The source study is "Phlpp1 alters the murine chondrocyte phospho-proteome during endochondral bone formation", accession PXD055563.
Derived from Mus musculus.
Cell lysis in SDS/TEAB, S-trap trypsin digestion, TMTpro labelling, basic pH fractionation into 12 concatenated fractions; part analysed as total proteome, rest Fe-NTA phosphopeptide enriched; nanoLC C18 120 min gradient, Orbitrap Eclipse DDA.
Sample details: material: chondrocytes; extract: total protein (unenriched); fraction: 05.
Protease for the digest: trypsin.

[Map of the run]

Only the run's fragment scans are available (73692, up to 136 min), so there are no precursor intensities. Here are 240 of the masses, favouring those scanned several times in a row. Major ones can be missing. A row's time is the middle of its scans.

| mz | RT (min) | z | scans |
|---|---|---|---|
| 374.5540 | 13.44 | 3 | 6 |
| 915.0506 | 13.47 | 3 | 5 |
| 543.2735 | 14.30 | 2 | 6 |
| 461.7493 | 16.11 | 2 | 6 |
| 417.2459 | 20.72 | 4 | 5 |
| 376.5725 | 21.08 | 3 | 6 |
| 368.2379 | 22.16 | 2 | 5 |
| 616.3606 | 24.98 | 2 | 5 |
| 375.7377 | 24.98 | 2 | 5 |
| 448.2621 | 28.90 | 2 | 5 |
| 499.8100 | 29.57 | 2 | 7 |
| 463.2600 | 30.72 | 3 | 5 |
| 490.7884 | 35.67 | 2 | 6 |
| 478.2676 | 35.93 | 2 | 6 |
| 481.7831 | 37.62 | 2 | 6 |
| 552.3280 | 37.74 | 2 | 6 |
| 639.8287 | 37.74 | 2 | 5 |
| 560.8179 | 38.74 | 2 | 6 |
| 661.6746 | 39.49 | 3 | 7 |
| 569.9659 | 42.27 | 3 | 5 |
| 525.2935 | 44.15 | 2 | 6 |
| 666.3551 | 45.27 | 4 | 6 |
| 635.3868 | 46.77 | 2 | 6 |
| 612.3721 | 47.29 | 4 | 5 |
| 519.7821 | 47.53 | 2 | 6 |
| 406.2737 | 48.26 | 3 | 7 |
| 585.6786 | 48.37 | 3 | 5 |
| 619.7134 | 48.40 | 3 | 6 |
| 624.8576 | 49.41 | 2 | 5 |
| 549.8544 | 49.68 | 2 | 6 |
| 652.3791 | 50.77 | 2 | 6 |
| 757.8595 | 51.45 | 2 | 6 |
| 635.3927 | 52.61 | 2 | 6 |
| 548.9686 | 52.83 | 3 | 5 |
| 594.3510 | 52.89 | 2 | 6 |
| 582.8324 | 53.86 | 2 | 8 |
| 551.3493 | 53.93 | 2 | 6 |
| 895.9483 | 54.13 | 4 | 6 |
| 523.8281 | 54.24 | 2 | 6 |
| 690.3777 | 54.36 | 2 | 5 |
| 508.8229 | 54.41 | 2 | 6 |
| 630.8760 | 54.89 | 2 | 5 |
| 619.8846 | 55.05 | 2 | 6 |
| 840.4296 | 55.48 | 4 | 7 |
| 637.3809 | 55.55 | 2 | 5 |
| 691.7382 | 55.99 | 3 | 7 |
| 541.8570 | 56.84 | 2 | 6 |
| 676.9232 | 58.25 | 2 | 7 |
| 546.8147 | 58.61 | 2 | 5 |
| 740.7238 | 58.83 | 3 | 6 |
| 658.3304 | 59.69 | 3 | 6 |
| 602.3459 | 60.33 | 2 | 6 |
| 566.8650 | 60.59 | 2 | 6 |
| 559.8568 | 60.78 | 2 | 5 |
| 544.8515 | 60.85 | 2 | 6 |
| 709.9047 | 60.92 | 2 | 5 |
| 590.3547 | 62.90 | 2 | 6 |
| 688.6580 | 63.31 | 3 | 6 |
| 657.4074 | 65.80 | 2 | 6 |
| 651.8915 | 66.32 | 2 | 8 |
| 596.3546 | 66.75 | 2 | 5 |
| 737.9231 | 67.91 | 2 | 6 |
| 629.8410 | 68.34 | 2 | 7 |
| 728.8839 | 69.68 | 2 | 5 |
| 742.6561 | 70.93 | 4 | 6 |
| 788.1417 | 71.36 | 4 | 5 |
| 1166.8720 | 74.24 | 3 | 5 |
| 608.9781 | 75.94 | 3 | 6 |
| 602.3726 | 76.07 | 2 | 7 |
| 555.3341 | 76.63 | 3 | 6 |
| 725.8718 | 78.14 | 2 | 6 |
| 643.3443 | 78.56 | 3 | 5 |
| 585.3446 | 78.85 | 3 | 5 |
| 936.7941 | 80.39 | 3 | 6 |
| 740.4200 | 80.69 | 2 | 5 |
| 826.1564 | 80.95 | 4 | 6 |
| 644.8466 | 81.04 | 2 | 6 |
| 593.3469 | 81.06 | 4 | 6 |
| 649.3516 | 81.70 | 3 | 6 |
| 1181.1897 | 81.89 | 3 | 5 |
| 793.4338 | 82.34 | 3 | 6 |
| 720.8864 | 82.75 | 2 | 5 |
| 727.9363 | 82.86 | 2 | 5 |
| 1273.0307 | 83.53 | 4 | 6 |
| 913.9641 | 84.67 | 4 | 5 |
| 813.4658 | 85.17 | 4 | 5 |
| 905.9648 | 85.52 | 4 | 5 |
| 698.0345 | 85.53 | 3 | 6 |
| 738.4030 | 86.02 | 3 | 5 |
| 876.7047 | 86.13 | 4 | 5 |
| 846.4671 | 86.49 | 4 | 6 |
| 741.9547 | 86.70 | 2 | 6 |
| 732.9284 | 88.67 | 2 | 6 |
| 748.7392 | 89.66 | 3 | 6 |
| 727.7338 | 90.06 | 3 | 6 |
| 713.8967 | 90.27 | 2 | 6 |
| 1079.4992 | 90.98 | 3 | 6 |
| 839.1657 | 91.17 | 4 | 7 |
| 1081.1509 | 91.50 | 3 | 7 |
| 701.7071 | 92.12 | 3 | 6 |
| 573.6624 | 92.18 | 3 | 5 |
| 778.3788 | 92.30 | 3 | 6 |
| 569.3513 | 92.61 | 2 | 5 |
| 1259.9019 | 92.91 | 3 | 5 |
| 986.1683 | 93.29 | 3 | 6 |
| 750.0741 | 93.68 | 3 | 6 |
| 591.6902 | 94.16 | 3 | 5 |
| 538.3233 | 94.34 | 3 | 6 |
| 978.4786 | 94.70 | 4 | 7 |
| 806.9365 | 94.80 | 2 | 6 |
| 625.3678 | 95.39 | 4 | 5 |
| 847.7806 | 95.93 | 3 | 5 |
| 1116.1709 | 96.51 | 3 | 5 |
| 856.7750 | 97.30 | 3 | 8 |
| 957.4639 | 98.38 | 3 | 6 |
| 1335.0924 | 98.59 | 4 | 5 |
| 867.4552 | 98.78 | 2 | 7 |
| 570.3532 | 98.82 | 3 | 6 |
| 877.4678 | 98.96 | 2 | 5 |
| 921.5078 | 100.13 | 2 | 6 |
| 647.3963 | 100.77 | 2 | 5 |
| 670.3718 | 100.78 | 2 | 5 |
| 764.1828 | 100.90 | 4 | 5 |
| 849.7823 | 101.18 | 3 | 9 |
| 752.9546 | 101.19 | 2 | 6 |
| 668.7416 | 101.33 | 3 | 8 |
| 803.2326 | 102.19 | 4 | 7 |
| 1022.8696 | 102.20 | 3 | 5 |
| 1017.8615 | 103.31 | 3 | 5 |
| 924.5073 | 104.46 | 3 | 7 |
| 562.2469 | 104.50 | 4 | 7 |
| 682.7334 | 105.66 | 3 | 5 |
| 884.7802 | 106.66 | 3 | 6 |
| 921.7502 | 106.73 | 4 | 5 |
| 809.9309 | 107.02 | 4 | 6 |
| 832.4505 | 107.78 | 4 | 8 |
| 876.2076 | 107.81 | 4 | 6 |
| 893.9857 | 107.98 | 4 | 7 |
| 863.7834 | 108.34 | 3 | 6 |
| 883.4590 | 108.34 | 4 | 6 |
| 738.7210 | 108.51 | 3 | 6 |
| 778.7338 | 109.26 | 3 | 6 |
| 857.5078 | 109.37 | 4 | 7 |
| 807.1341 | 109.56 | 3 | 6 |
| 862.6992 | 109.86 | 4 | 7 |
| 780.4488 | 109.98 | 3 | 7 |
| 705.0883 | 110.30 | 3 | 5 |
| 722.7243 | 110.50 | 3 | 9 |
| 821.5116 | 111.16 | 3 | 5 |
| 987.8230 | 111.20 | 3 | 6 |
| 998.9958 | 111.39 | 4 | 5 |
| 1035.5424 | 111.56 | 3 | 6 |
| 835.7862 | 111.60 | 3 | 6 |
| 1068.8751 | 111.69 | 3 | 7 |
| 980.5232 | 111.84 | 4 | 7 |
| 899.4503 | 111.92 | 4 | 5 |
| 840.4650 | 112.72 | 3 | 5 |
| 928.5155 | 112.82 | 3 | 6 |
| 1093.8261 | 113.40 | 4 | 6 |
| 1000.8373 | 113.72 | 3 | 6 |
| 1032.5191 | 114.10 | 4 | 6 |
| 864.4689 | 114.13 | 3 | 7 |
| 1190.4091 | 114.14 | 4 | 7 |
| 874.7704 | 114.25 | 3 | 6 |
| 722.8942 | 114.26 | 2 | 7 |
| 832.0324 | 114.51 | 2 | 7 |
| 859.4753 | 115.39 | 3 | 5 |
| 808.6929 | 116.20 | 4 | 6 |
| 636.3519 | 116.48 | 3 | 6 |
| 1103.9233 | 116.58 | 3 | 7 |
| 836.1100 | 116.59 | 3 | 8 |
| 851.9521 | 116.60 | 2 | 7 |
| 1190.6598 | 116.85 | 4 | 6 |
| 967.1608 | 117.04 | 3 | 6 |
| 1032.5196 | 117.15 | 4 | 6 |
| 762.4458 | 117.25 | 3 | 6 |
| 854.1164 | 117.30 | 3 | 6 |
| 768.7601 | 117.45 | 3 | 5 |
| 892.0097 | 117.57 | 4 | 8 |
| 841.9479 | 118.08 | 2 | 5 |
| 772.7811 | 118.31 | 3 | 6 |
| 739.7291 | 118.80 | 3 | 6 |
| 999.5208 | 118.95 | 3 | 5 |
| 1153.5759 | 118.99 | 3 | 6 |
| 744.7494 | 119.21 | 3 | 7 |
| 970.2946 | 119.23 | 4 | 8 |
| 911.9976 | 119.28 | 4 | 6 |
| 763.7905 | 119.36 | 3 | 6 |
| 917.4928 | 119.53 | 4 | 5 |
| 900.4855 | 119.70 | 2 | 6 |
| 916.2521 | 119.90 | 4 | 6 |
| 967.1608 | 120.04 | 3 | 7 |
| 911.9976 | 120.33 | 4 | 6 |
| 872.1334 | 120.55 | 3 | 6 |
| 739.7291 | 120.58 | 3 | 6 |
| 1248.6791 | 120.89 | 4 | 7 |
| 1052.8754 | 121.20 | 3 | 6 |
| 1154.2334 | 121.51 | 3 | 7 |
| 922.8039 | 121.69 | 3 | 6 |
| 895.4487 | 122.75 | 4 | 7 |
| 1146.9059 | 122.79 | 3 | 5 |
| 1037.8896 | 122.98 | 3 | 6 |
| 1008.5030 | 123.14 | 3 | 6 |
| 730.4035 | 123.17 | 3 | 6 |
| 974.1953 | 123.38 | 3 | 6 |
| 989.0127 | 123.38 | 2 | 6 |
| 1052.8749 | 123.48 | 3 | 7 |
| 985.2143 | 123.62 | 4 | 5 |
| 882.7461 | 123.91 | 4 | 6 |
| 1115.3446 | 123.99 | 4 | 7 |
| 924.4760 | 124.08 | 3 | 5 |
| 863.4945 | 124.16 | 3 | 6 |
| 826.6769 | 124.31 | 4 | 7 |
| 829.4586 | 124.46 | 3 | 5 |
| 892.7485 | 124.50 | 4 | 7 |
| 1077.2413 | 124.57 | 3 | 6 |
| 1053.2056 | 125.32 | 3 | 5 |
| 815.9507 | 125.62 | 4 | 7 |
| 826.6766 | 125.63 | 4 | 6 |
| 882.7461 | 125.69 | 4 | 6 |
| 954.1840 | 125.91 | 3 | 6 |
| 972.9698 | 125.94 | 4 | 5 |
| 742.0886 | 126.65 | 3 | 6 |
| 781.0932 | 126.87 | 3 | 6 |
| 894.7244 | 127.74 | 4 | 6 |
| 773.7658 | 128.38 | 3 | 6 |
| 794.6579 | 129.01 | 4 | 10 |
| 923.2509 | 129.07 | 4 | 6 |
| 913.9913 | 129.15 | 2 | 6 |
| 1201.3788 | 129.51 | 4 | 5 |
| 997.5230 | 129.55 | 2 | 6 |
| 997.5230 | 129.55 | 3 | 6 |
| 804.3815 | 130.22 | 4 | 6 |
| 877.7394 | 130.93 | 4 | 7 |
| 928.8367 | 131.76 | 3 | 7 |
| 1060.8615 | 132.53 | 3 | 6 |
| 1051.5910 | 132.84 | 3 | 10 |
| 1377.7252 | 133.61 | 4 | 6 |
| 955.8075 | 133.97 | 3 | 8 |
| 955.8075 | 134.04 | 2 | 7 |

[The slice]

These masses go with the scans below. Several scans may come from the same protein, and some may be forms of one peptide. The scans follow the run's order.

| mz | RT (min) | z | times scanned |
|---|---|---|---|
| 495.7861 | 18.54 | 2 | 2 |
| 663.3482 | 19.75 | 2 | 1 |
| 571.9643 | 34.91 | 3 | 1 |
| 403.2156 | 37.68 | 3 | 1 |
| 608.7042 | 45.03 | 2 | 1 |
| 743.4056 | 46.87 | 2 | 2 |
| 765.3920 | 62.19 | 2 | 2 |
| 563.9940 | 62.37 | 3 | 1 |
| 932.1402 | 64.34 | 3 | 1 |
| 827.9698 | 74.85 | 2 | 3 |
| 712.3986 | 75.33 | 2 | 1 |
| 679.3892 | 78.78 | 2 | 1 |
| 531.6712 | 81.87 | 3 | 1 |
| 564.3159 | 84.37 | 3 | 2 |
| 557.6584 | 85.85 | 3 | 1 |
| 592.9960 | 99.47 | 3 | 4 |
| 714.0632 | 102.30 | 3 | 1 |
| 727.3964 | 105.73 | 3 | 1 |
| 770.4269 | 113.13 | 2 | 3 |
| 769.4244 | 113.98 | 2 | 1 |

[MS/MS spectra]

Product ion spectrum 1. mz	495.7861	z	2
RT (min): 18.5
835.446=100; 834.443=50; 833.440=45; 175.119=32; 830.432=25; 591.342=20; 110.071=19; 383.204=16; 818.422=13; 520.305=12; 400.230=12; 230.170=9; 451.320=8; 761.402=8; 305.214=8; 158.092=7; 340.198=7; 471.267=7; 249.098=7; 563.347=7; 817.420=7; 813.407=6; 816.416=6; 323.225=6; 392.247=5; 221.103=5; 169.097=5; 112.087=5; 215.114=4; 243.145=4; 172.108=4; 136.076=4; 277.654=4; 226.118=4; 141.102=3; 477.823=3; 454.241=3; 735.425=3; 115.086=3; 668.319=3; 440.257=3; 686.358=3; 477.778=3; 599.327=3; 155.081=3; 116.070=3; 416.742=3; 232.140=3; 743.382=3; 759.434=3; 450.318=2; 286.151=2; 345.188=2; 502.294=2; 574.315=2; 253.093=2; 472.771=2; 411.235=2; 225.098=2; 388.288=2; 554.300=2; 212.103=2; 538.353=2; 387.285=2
Marked peaks: y1 = 175.119 | b3 = 591.342 | y4-NH3 = 383.204 | b2 = 520.305 | y4 = 400.230 | intact tag = 305.214 | y1-NH3 = 158.092 | y5 = 471.267 | a3 = 563.347 | b1 = 392.247 | imm R-NH3 = 112.087 | y2-NH3 = 215.114 | internal PAG = 226.118 | y5-NH3 = 454.241 | y6 = 599.327 | y2 = 232.140 | b5 = 759.434 | y3-NH3 = 286.151 | b2-H2O = 502.294 | b3-NH3 = 574.315
Top hit: [TMTpro]-SQAPAGR
Conf.: highly likely
From: FK506-binding protein 15 (Fkbp15, Q6P9Q6)

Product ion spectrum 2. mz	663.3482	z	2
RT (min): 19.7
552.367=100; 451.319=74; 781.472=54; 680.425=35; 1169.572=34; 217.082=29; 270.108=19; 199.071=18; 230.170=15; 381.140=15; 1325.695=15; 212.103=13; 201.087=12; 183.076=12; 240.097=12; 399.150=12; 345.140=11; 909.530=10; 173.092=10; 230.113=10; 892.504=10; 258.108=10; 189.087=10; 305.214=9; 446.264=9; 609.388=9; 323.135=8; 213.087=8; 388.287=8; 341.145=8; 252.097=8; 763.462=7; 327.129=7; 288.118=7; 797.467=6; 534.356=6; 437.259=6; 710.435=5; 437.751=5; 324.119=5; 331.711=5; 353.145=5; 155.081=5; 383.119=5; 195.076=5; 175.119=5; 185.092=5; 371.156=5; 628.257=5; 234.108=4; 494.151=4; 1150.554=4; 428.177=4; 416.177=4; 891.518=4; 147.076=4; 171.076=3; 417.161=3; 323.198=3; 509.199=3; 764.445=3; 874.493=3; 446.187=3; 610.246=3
Marked peaks: y2 = 552.367 | y1 = 451.319 | y4 = 781.472 | y3 = 680.425 | internal SE = 217.082 | b3-H2O = 270.108 | internal SE-H2O = 199.071 | internal QT-H2O = 212.103 | b2 = 201.087 | b2-H2O = 183.076 | internal EQ-H2O = 240.097 | b4-H2O = 399.150 | internal SEQ = 345.140 | y5 = 909.530 | a2 = 173.092 | internal QT = 230.113 | y5-NH3 = 892.504 | internal EQ = 258.108 | internal SE-CO = 189.087 | intact tag = 305.214 | y5-H2O 2+ = 446.264 | y4-H2O = 763.462 | internal SEQ-H2O = 327.129 | b3 = 288.118 | y2-H2O = 534.356 | b6-H2O = 628.257 | internal ASEQ = 416.177 | y5-H2O = 891.518 | b4 = 417.161 | y4-NH3 = 764.445 | internal SEQT = 446.187
Top hit: EASEQTQTK[TMTpro]
Conf.: almost certain
From: FK506-binding protein 15 (Fkbp15, Q6P9Q6)

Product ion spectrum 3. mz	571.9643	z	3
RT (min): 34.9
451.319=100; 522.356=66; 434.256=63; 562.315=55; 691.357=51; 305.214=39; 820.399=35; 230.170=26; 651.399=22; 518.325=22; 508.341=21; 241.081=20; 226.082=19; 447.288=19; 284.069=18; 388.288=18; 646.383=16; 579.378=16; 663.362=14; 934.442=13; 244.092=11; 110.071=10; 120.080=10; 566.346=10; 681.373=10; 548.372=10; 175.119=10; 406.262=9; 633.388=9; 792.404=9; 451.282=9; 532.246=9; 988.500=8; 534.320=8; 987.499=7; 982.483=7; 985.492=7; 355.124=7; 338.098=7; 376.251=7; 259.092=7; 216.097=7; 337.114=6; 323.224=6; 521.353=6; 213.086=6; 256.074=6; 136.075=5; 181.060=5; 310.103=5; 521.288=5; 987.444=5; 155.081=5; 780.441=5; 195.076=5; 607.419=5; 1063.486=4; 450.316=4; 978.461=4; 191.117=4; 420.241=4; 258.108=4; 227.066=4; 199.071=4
Marked peaks: y1 = 451.319 | y2 = 522.356 | b1 = 434.256 | b2 = 562.315 | b3 = 691.357 | intact tag = 305.214 | b4 = 820.399 | y3 = 651.399 | internal EE-H2O = 241.081 | internal EN-H2O = 226.082 | a3 = 663.362 | b5 = 934.442 | internal EN = 244.092 | a1 = 406.262 | y3-H2O = 633.388 | a4 = 792.404 | a2 = 534.320 | internal EE = 259.092 | internal EN-CO = 216.097 | y4 = 780.441 | b6 = 1063.486 | internal QE = 258.108
Top hit: [TMTpro]-EQEENEEAK[TMTpro]
Conf.: almost certain
From: Gamma-synuclein (Sncg, Q9Z0F7)

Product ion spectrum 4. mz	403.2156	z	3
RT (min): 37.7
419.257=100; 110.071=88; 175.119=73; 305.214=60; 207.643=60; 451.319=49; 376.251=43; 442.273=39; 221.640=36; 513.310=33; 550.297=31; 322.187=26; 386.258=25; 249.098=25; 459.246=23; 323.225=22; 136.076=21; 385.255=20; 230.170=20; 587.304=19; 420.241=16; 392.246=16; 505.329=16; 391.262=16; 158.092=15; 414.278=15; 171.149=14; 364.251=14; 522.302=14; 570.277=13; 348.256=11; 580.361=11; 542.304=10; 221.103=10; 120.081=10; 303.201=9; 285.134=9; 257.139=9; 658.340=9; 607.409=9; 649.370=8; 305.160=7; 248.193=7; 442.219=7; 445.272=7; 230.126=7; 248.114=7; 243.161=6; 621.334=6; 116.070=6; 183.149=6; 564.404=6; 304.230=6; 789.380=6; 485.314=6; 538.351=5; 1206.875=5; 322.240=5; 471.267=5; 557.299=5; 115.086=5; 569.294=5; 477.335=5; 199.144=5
Marked peaks: b1 = 419.257 | imm H = 110.071 | y1 = 175.119 | intact tag = 305.214 | b2 = 550.297 | y2 = 322.187 | y3 = 459.246 | y4 = 587.304 | a1 = 391.262 | y1-NH3 = 158.092 | a2 = 522.302 | y4-NH3 = 570.277 | imm F = 120.081 | y5 = 658.340 | y2-NH3 = 305.160 | y3-NH3 = 442.219 | y3 2+ = 230.126 | b3 = 621.334 | y6 = 789.380 | y4-H2O = 569.294
Top hit: [TMTpro]-NMAQHFR
Conf.: almost certain
From: 1-phosphatidylinositol 4,5-bisphosphate phosphodiesterase gamma-1 (Plcg1, Q62077)

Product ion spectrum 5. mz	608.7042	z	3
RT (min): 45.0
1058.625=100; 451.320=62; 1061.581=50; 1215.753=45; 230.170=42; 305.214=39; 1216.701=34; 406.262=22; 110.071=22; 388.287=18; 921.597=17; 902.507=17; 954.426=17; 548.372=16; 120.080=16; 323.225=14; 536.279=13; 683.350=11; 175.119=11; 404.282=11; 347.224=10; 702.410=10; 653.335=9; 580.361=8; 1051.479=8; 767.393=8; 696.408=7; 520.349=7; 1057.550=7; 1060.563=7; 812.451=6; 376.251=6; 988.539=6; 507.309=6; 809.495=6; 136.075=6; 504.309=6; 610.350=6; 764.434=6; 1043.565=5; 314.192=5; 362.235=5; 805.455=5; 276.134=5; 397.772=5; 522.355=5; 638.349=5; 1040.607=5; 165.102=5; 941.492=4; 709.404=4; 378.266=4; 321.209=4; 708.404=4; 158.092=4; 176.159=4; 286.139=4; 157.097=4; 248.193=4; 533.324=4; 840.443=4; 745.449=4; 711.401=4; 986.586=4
Marked peaks: y1 = 451.320 | intact tag = 305.214 | y5 = 902.507 | y2 = 548.372 | b1 = 362.235 | y4 = 805.455 | b2 2+ = 397.772 | y3 = 708.404
Top hit: [TMTpro]-GK[TMTpro]QPPC[Carbamidomethyl]PK[TMTpro]
Conf.: highly likely
From: Zinc finger protein 330 (Znf330, Q922H9)

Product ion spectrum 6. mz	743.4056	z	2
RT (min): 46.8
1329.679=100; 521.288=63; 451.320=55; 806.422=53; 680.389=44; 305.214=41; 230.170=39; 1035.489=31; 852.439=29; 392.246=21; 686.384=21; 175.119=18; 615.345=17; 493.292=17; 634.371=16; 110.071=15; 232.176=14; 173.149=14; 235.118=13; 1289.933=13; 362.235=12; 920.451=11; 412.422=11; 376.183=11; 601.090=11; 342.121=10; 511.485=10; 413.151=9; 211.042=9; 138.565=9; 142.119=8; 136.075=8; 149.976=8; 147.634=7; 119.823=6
Marked peaks: b2 = 521.288 | y1 = 451.320 | b5 = 806.422 | y4 = 680.389 | intact tag = 305.214 | b8 = 1035.489 | y6 = 852.439 | b1 = 392.246 | a2 = 493.292 | b3 = 634.371
Top hit: [TMTpro]-SELGDGGDK[TMTpro]
Conf.: almost certain
From: YLP motif-containing protein 1 (Ylpm1, D3YWX2)

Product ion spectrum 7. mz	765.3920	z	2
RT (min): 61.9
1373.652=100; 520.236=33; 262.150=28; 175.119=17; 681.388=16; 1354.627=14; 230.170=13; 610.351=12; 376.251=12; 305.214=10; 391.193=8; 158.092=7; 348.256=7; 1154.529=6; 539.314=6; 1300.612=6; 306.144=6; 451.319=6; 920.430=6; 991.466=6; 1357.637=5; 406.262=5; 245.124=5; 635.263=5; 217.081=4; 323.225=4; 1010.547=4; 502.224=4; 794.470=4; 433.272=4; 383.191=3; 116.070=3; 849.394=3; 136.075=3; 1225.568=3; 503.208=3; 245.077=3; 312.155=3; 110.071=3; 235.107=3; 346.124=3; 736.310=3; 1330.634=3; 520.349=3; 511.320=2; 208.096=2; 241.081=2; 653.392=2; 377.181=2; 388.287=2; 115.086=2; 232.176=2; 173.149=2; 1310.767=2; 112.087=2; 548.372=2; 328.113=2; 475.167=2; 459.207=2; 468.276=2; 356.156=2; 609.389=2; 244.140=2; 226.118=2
Marked peaks: y4 = 520.236 | y2 = 262.150 | y1 = 175.119 | b4 = 681.388 | b3 = 610.351 | b1 = 376.251 | intact tag = 305.214 | y3 = 391.193 | y1-NH3 = 158.092 | a1 = 348.256 | y10 = 1154.529 | b2 = 539.314 | internal YAA = 306.144 | y8 = 920.430 | y9 = 991.466 | y2-NH3 = 245.124 | y5 = 635.263 | internal TD = 217.081 | b7 = 1010.547 | y4-H2O = 502.224 | b5 = 794.470 | y7 = 849.394 | imm Y = 136.075 | y4-NH3 = 503.208 | internal DE = 245.077 | internal YA = 235.107 | internal TDE = 346.124 | y6 = 736.310 | a2 = 511.320 | a4 = 653.392 | imm R-NH3 = 112.087 | internal TDE-H2O = 328.113 | internal TDEE = 475.167 | internal LTDE = 459.207 | y2-H2O = 244.140
Top hit: [TMTpro]-AYAALTDEESR
Conf.: almost certain
From: Translocation protein SEC63 homolog (Sec63, Q8VHE0)

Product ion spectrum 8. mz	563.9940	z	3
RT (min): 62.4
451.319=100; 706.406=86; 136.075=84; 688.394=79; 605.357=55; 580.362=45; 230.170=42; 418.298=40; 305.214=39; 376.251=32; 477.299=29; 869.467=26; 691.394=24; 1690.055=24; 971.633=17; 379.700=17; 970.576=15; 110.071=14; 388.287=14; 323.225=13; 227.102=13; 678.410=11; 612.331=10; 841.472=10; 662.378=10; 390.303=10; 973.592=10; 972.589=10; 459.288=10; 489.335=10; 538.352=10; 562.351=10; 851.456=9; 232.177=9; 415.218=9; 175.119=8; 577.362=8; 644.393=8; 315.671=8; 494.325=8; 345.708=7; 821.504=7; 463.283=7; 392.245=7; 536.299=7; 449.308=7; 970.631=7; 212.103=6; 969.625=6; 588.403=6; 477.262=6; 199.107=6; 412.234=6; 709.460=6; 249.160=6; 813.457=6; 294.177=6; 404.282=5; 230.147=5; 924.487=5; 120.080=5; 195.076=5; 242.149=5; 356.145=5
Marked peaks: y1 = 451.319 | b4 = 706.406 | imm Y = 136.075 | b4-H2O = 688.394 | b3 = 605.357 | y2 = 580.362 | intact tag = 305.214 | b1 = 376.251 | b2 = 477.299 | b5 = 869.467 | y3-NH3 = 691.394 | a4 = 678.410 | a5 = 841.472 | b2-H2O = 459.288 | y2-H2O = 562.351 | b5-H2O = 851.456 | a3 = 577.362 | y3-H2O 2+ = 345.708 | y4 = 821.504 | a2 = 449.308 | internal LQ = 242.149
Top hit: [TMTpro]-ATQTYLQEK[TMTpro]
Conf.: almost certain
From: YLP motif-containing protein 1 (Ylpm1, D3YWX2)

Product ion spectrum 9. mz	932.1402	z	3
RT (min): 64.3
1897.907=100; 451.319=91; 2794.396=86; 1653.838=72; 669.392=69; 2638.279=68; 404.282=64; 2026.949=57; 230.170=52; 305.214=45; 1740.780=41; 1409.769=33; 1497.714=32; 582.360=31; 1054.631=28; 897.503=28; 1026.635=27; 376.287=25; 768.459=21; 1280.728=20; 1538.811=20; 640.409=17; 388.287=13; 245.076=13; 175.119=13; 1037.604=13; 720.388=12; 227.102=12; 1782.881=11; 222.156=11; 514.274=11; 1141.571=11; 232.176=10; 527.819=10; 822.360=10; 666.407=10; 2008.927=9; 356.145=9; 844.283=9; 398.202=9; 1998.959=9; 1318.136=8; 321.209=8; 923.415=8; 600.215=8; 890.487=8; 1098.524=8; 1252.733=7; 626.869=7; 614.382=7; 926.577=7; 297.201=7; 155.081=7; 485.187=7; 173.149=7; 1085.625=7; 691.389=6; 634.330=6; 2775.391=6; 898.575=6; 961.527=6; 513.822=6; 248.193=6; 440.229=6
Marked peaks: b14 = 1897.907 | y1 = 451.319 | prec = 2794.396 | b12 = 1653.838 | y3 = 669.392 | b1 = 404.282 | b15 = 2026.949 | intact tag = 305.214 | y12 = 1740.780 | b10 = 1409.769 | y2 = 582.360 | b7 = 1054.631 | y5 = 897.503 | a7 = 1026.635 | a1 = 376.287 | y4 = 768.459 | b9 = 1280.728 | b11 = 1538.811 | b3-NH3 = 640.409 | internal ED = 245.076 | b7-NH3 = 1037.604 | internal PE = 227.102 | b13 = 1782.881 | y7 = 1141.571 | b7 2+ = 527.819 | y11 2+ = 822.360 | b15-H2O = 2008.927 | internal PEE = 356.145 | internal PTAQ = 398.202 | a15 = 1998.959 | internal PEEED = 600.215 | b17-NH3 2+ = 1098.524 | a9 = 1252.733 | b6 = 926.577 | internal PEEE = 485.187 | a6 = 898.575
Top hit: [TMTpro]-VPRPTAQPEEEDEDEVSMK[TMTpro]
Conf.: almost certain
From: FK506-binding protein 15 (Fkbp15, Q6P9Q6)

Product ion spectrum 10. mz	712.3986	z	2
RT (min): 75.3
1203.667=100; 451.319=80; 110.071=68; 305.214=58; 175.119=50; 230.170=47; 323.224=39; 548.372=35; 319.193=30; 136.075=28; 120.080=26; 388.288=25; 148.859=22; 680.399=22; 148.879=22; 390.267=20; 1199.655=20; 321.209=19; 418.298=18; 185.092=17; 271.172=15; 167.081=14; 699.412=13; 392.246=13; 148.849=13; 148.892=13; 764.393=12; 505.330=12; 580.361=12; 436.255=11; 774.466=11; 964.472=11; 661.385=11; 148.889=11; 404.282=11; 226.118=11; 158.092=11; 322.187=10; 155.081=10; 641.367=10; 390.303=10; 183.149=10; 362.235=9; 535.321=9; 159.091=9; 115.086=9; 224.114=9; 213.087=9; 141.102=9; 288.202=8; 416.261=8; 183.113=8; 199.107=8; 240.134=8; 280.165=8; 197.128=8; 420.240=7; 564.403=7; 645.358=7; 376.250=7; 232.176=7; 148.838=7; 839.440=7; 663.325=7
Marked peaks: intact tag = 305.214 | y1 = 175.119 | prec-CH4SO 2+ = 680.399 | b1 = 418.298 | y6-CH4SO = 699.412 | b4 = 774.466 | b3 = 661.385 | y1-NH3 = 158.092 | a1 = 390.303 | y2 = 288.202 | y3 = 416.261
Top hit: [TMTpro]-LNELM[Oxidation]SQIR
Conf.: highly likely
From: Nuclear pore complex protein Nup54 (Nup54, Q8BTS4)

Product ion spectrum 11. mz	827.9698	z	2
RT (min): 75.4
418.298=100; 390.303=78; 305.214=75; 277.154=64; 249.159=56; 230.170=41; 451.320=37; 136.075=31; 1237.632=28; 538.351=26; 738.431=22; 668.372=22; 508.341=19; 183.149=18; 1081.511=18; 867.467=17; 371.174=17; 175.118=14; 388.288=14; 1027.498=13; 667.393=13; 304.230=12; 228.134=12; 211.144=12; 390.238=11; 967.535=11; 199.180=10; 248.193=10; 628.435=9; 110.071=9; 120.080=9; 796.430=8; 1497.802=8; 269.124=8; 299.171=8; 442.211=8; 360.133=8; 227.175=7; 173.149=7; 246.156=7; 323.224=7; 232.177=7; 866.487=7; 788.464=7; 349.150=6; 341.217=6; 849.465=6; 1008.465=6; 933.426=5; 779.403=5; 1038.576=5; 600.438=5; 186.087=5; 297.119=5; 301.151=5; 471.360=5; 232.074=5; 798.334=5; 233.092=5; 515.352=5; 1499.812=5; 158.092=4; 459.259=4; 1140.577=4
Marked peaks: b1 = 418.298 | a1 = 390.303 | intact tag = 305.214 | y1 = 451.320 | y8 = 1237.632 | y3 = 668.372 | y2 = 508.341 | y5 = 867.467 | internal PIC[Carbamidomethyl] = 371.174 | y6 = 1027.498 | b3 = 628.435 | y4 = 796.430 | internal PIC[Carbamidomethyl]A = 442.211 | internal C[Carbamidomethyl]AQ = 360.133 | b4 = 788.464 | y4-NH3 = 779.403 | a3 = 600.438 | b2 = 515.352 | y7 = 1140.577
Top hit: [TMTpro]-LPIC[Carbamidomethyl]AQC[Carbamidomethyl]GK[TMTpro]
Conf.: almost certain
From: Zinc finger protein 330 (Znf330, Q922H9)

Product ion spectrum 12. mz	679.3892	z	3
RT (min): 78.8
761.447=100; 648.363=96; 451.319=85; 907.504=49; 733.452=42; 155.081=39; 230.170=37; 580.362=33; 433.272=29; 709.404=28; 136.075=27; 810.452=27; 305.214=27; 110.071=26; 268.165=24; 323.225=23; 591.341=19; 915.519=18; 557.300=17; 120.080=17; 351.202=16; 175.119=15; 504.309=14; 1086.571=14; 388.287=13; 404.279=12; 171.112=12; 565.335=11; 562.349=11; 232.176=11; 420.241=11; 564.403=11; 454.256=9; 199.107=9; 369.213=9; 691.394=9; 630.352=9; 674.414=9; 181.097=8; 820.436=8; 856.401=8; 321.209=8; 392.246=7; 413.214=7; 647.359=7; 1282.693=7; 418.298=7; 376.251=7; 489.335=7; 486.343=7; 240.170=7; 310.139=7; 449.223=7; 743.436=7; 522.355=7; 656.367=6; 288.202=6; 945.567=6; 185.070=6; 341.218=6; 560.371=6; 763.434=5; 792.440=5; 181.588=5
Marked peaks: b5 = 761.447 | b4 = 648.363 | y1 = 451.319 | y5 = 907.504 | a5 = 733.452 | internal PG = 155.081 | y2 = 580.362 | b1 = 433.272 | y3 = 709.404 | y4 = 810.452 | intact tag = 305.214 | internal GIP = 268.165 | b3 = 591.341 | b7 = 915.519 | b2 = 504.309 | internal GI = 171.112 | y2-H2O = 562.349 | y5 2+ = 454.256 | internal TP = 199.107 | internal PGLT = 369.213 | y3-H2O = 691.394 | b4-H2O = 630.352 | internal TP-H2O = 181.097 | b5-H2O = 743.436 | y4-H2O = 792.440
Top hit: [TMTpro]-QASGIPGLTPTEEK[TMTpro]
Conf.: almost certain
From: Cytochrome P450 20A1 (Cyp20a1, Q8BKE6)

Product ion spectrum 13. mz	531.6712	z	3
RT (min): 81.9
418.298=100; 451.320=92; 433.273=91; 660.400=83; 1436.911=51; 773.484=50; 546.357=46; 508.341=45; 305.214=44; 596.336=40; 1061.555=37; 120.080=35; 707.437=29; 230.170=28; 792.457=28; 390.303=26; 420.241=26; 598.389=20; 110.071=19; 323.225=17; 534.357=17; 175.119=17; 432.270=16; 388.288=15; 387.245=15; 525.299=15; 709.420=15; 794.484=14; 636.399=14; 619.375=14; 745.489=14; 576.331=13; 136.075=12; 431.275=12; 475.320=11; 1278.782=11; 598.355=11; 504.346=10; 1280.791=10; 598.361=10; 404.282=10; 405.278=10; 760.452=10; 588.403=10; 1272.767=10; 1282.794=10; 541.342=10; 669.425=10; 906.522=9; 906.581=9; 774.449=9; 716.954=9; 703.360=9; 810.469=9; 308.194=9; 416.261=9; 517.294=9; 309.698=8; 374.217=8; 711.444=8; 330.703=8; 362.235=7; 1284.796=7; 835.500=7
Marked peaks: y1 = 451.320 | b1 = 433.273 | b3 = 660.400 | b4 = 773.484 | b2 = 546.357 | y2 = 508.341 | intact tag = 305.214 | y4 = 707.437 | y3 = 636.399 | y3-NH3 = 619.375 | a4 = 745.489 | a1 = 405.278
Top hit: [TMTpro]-QLNLIAQGK[TMTpro]
Conf.: almost certain
From: DNA topoisomerase 3-beta-1 (Top3b, Q9Z321)
Probably mixed in: [TMTpro]-GYALTAIM[Oxidation]K[TMTpro], 3+, precursor 531.32. Ions: b2 = 525.299 | b3 = 596.336 | y2 = 598.355 | b4 = 709.420 | y3 = 711.444 | b5 = 810.469

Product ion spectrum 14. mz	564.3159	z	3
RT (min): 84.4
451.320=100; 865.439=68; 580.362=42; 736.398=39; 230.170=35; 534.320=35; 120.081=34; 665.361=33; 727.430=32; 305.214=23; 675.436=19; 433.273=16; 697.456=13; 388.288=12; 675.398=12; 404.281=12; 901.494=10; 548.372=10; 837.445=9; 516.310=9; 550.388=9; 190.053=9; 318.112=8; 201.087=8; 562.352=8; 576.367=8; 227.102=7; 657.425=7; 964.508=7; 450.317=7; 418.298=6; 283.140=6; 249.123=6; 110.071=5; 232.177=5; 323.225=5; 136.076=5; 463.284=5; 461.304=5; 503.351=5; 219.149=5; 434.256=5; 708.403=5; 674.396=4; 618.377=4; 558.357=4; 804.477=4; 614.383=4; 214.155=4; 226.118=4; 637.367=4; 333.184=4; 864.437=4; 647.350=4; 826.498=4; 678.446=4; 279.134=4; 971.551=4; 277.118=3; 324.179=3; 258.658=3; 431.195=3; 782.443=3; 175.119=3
Marked peaks: y1 = 451.320 | b5 = 865.439 | y2 = 580.362 | b4 = 736.398 | b2 = 534.320 | imm F = 120.081 | b3 = 665.361 | y3 = 727.430 | intact tag = 305.214 | b1 = 433.273 | a5 = 837.445 | b2-H2O = 516.310 | internal AE = 201.087 | y2-H2O = 562.352 | b6 = 964.508 | internal FE-CO = 249.123 | a4 = 708.403 | a3 = 637.367 | b3-H2O = 647.350 | y4 = 826.498 | internal FE = 277.118 | internal MAEV = 431.195
Top hit: [TMTpro]-QTMAEVFEK[TMTpro]
Conf.: almost certain
From: Translocation protein SEC63 homolog (Sec63, Q8VHE0)

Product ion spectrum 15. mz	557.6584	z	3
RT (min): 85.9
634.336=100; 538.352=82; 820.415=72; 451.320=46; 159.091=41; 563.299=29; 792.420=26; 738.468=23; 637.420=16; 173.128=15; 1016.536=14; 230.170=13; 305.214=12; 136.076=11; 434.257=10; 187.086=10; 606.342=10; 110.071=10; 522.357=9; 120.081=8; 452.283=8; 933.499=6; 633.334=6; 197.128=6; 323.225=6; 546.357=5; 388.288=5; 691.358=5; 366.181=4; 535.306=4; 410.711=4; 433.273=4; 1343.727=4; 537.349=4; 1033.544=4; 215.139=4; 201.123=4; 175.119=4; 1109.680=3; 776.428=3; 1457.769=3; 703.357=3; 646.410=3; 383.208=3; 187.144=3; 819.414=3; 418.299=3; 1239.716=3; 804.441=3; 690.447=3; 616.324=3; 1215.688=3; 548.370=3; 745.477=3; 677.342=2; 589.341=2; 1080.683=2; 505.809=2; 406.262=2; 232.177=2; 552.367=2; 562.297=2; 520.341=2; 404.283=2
Marked peaks: b3 = 634.336 | y2 = 538.352 | b4 = 820.415 | y1 = 451.320 | imm W = 159.091 | b2 = 563.299 | a4 = 792.420 | y4 = 738.468 | y3 = 637.420 | internal TV-CO = 173.128 | b6-H2O = 1016.536 | intact tag = 305.214 | b1 = 434.257 | a3 = 606.342 | b5 = 933.499 | internal IT-H2O = 197.128 | a2 = 535.306 | internal IT = 215.139 | internal TV = 201.123 | internal IT-CO = 187.144 | b3-H2O = 616.324 | a1 = 406.262 | y2-H2O = 520.341
Top hit: [TMTpro]-EEAWITVSK[TMTpro]
Conf.: almost certain
From: Cytochrome P450 20A1 (Cyp20a1, Q8BKE6)

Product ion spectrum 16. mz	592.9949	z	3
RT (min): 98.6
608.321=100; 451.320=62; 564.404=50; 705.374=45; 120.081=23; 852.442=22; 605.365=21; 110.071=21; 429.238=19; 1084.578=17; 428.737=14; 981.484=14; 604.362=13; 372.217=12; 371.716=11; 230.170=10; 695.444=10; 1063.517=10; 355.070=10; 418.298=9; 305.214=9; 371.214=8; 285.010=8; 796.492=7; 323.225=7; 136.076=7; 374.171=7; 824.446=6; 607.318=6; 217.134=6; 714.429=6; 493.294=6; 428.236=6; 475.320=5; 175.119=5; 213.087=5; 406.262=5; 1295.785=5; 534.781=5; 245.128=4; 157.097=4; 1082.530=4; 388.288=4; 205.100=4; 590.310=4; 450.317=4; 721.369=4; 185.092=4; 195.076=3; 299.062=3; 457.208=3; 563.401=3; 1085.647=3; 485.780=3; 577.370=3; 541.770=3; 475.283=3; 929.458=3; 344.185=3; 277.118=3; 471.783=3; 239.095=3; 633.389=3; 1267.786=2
Marked peaks: b3 = 608.321 | y1 = 451.320 | y2 = 564.404 | b4 = 705.374 | imm F = 120.081 | b5 = 852.442 | b6 = 981.484 | y3 = 695.444 | intact tag = 305.214 | y4 = 796.492 | internal PFE = 374.171 | a5 = 824.446 | internal PF-CO = 217.134 | b2 = 493.294 | internal DP = 213.087 | b1 = 406.262 | internal PF = 245.128 | b7 = 1082.530 | b3-H2O = 590.310 | internal DP-CO = 185.092 | b2-H2O = 475.283 | internal FE = 277.118
Top hit: [TMTpro]-TSDPFETMLK[TMTpro]
Conf.: almost certain
From: Cytochrome P450 20A1 (Cyp20a1, Q8BKE6)

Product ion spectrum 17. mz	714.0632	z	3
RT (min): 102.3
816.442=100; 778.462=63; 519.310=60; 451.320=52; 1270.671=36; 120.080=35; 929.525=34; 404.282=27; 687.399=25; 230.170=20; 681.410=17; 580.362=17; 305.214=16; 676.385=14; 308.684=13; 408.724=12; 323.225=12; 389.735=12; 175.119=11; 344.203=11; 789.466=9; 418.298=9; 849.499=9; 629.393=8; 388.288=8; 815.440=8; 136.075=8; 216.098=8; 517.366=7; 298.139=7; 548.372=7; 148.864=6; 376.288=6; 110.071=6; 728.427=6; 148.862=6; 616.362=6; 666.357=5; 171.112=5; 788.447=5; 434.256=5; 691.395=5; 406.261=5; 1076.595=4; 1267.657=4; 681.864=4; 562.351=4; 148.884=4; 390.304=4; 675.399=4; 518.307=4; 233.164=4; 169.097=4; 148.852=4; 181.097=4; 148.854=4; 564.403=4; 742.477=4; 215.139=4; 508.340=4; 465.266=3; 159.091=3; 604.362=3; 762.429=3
Marked peaks: b5 = 816.442 | y4 = 778.462 | b2 = 519.310 | y1 = 451.320 | imm F = 120.080 | b6 = 929.525 | b1 = 404.282 | b4 = 687.399 | y3 = 681.410 | y2 = 580.362 | intact tag = 305.214 | y4 2+ = 389.735 | y5 = 849.499 | internal SQ = 216.098 | internal PAE = 298.139 | a1 = 376.288 | b3 = 616.362 | a5 = 788.447 | b7 = 1076.595 | y2-H2O = 562.351 | internal PA = 169.097
Top hit: [TMTpro]-VDPAELFSQAPTEK[TMTpro]
Conf.: almost certain
From: DNA topoisomerase 3-beta-1 (Top3b, Q9Z321)

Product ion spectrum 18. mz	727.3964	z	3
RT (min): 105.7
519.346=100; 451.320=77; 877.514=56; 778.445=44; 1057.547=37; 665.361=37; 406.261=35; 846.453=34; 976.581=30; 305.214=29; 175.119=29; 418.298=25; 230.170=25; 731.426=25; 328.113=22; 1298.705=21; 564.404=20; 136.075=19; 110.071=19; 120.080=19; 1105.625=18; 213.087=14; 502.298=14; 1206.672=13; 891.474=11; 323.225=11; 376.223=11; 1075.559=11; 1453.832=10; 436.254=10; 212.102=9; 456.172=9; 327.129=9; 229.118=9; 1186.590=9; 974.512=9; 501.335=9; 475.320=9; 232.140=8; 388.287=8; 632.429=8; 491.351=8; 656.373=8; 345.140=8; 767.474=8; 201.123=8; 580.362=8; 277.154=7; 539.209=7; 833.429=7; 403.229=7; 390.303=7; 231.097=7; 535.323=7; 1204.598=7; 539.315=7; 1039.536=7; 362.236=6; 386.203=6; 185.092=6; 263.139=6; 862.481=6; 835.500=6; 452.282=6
Marked peaks: b2 = 519.346 | y7 = 877.514 | y6 = 778.445 | b7-H2O = 1057.547 | y5 = 665.361 | b1 = 406.261 | b5 = 846.453 | y8 = 976.581 | intact tag = 305.214 | y1 = 175.119 | b4 = 731.426 | internal PDD = 328.113 | imm Y = 136.075 | y9 = 1105.625 | internal PD = 213.087 | y4 = 502.298 | y10 = 1206.672 | internal VIY = 376.223 | b7 = 1075.559 | internal PDDQ = 456.172 | internal DQT-H2O = 327.129 | internal EV = 229.118 | b8-H2O = 1186.590 | b6 = 974.512 | b2-H2O = 501.335 | a2 = 491.351 | internal DQT = 345.140 | internal EV-CO = 201.123 | internal IY = 277.154 | y3 = 403.229 | internal TE = 231.097 | b8 = 1204.598 | y3-NH3 = 386.203 | internal PD-CO = 185.092 | internal YV = 263.139
Top hit: [TMTpro]-TLPDDQTEVVIYVVER
Conf.: almost certain
From: Nuclear pore complex protein Nup54 (Nup54, Q8BTS4)

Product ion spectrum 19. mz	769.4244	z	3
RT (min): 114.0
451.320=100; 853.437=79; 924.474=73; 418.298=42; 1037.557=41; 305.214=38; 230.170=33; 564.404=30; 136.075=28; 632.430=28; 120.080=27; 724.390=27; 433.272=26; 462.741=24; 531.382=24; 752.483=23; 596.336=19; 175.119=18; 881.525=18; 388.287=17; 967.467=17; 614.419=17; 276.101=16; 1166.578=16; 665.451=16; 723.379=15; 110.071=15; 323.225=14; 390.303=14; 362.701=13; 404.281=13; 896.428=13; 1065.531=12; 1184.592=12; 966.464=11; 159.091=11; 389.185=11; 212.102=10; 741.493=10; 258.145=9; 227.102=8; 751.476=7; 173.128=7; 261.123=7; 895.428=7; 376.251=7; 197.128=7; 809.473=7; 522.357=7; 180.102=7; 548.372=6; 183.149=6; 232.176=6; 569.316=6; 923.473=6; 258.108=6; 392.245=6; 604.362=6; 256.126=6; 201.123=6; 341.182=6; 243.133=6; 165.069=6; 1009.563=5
Marked peaks: y1 = 451.320 | b4 = 853.437 | b5 = 924.474 | b6 = 1037.557 | intact tag = 305.214 | y2 = 564.404 | imm Y = 136.075 | b3 = 724.390 | b1 = 433.272 | y4 = 752.483 | b2 = 596.336 | y5 = 881.525 | internal M[Oxidation]Q = 276.101 | b7-H2O = 1166.578 | y3 = 665.451 | b7 = 1184.592 | internal LM[Oxidation]Q = 389.185 | internal QE = 258.108 | internal LE = 243.133 | a6 = 1009.563
Top hit: [TMTpro]-QYQEALM[Oxidation]QLESTLK[TMTpro]
Conf.: almost certain
From: Cytochrome P450 20A1 (Cyp20a1, Q8BKE6)

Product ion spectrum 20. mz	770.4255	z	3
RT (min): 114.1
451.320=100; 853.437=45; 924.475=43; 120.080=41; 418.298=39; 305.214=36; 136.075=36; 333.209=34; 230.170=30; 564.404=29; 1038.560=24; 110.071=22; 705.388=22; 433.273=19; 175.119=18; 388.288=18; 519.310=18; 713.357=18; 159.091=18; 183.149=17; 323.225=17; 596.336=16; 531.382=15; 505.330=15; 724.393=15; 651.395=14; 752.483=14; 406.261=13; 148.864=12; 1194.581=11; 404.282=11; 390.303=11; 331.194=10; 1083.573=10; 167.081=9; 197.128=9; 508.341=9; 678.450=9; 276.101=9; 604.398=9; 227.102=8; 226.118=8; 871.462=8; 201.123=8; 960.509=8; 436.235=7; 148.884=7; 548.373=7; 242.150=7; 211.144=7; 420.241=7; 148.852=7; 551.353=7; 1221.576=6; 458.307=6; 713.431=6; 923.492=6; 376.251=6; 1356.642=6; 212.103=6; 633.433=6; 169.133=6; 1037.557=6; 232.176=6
Marked peaks: y1 = 451.320 | b4 = 853.437 | b5 = 924.475 | intact tag = 305.214 | imm Y = 136.075 | y2 = 564.404 | b6 iso1 = 1038.560 | b1 = 433.273 | b2 = 596.336 | b3 = 724.393 | y4 = 752.483 | b6 = 1037.557
Top hit: [TMTpro]-QYQEALM[Oxidation]QLESTLK[TMTpro] selected as M+3
Conf.: almost certain
From: Cytochrome P450 20A1 (Cyp20a1, Q8BKE6)

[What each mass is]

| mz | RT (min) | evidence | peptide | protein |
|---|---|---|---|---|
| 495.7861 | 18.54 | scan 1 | [TMTpro]-SQAPAGR | Fkbp15 |
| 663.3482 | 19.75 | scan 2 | EASEQTQTK[TMTpro] | Fkbp15 |
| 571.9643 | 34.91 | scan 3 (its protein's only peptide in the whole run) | [TMTpro]-EQEENEEAK[TMTpro] | Sncg (rests on one peptide) |
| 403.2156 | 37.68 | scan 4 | [TMTpro]-NMAQHFR | Plcg1 |
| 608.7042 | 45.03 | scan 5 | [TMTpro]-GK[TMTpro]QPPC[Carbamidomethyl]PK[TMTpro] | Znf330 |
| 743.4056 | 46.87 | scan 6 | [TMTpro]-SELGDGGDK[TMTpro] | Ylpm1 |
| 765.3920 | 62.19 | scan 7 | [TMTpro]-AYAALTDEESR | Sec63 |
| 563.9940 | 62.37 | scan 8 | [TMTpro]-ATQTYLQEK[TMTpro] | Ylpm1 |
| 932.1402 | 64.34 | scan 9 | [TMTpro]-VPRPTAQPEEEDEDEVSMK[TMTpro] | Fkbp15 |
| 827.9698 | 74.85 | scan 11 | [TMTpro]-LPIC[Carbamidomethyl]AQC[Carbamidomethyl]GK[TMTpro] | Znf330 |
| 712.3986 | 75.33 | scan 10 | [TMTpro]-LNELM[Oxidation]SQIR | Nup54 |
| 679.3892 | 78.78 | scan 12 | [TMTpro]-QASGIPGLTPTEEK[TMTpro] | Cyp20a1 |
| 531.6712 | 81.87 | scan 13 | [TMTpro]-QLNLIAQGK[TMTpro] | Top3b |
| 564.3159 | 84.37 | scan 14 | [TMTpro]-QTMAEVFEK[TMTpro] | Sec63 |
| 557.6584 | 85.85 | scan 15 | [TMTpro]-EEAWITVSK[TMTpro] | Cyp20a1 |
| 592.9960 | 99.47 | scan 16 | [TMTpro]-TSDPFETMLK[TMTpro] | Cyp20a1 |
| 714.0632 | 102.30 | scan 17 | [TMTpro]-VDPAELFSQAPTEK[TMTpro] | Top3b |
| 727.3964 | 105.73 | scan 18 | [TMTpro]-TLPDDQTEVVIYVVER | Nup54 |
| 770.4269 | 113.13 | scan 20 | [TMTpro]-QYQEALM[Oxidation]QLESTLK[TMTpro] selected as M+3 | Cyp20a1 |
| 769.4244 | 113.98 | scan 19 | [TMTpro]-QYQEALM[Oxidation]QLESTLK[TMTpro] | Cyp20a1 |

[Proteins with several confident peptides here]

- Scans 1, 2 and 9: 3 peptides of FK506-binding protein 15 (Fkbp15, Q6P9Q6). These scans cover residues 697-705, 868-874 and 1174-1192 of its 1216 residues.
- Scans 5 and 11: 2 peptides of Zinc finger protein 330 (Znf330, Q922H9). These scans cover residues 64-72 and 208-215 of its 316 residues.
- Scans 6 and 8: 2 peptides of YLP motif-containing protein 1 (Ylpm1, D3YWX2). These scans cover residues 502-510 and 1166-1174 of its 2139 residues.
- Scans 7 and 14: 2 peptides of Translocation protein SEC63 homolog (Sec63, Q8VHE0). These scans cover residues 148-158 and 477-485 of its 760 residues.
- Scans 10 and 18: 2 peptides of Nuclear pore complex protein Nup54 (Nup54, Q8BTS4). These scans cover residues 235-250 and 434-442 of its 510 residues.
- Scans 12, 15, 16, 19 and 20: 4 peptides of Cytochrome P450 20A1 (Cyp20a1, Q8BKE6). These scans cover residues 28-41, 96-105, 223-236 and 452-460 of its 462 residues.
- Scans 13 and 17: 2 peptides of DNA topoisomerase 3-beta-1 (Top3b, Q9Z321). These scans cover residues 76-89 and 567-575 of its 862 residues.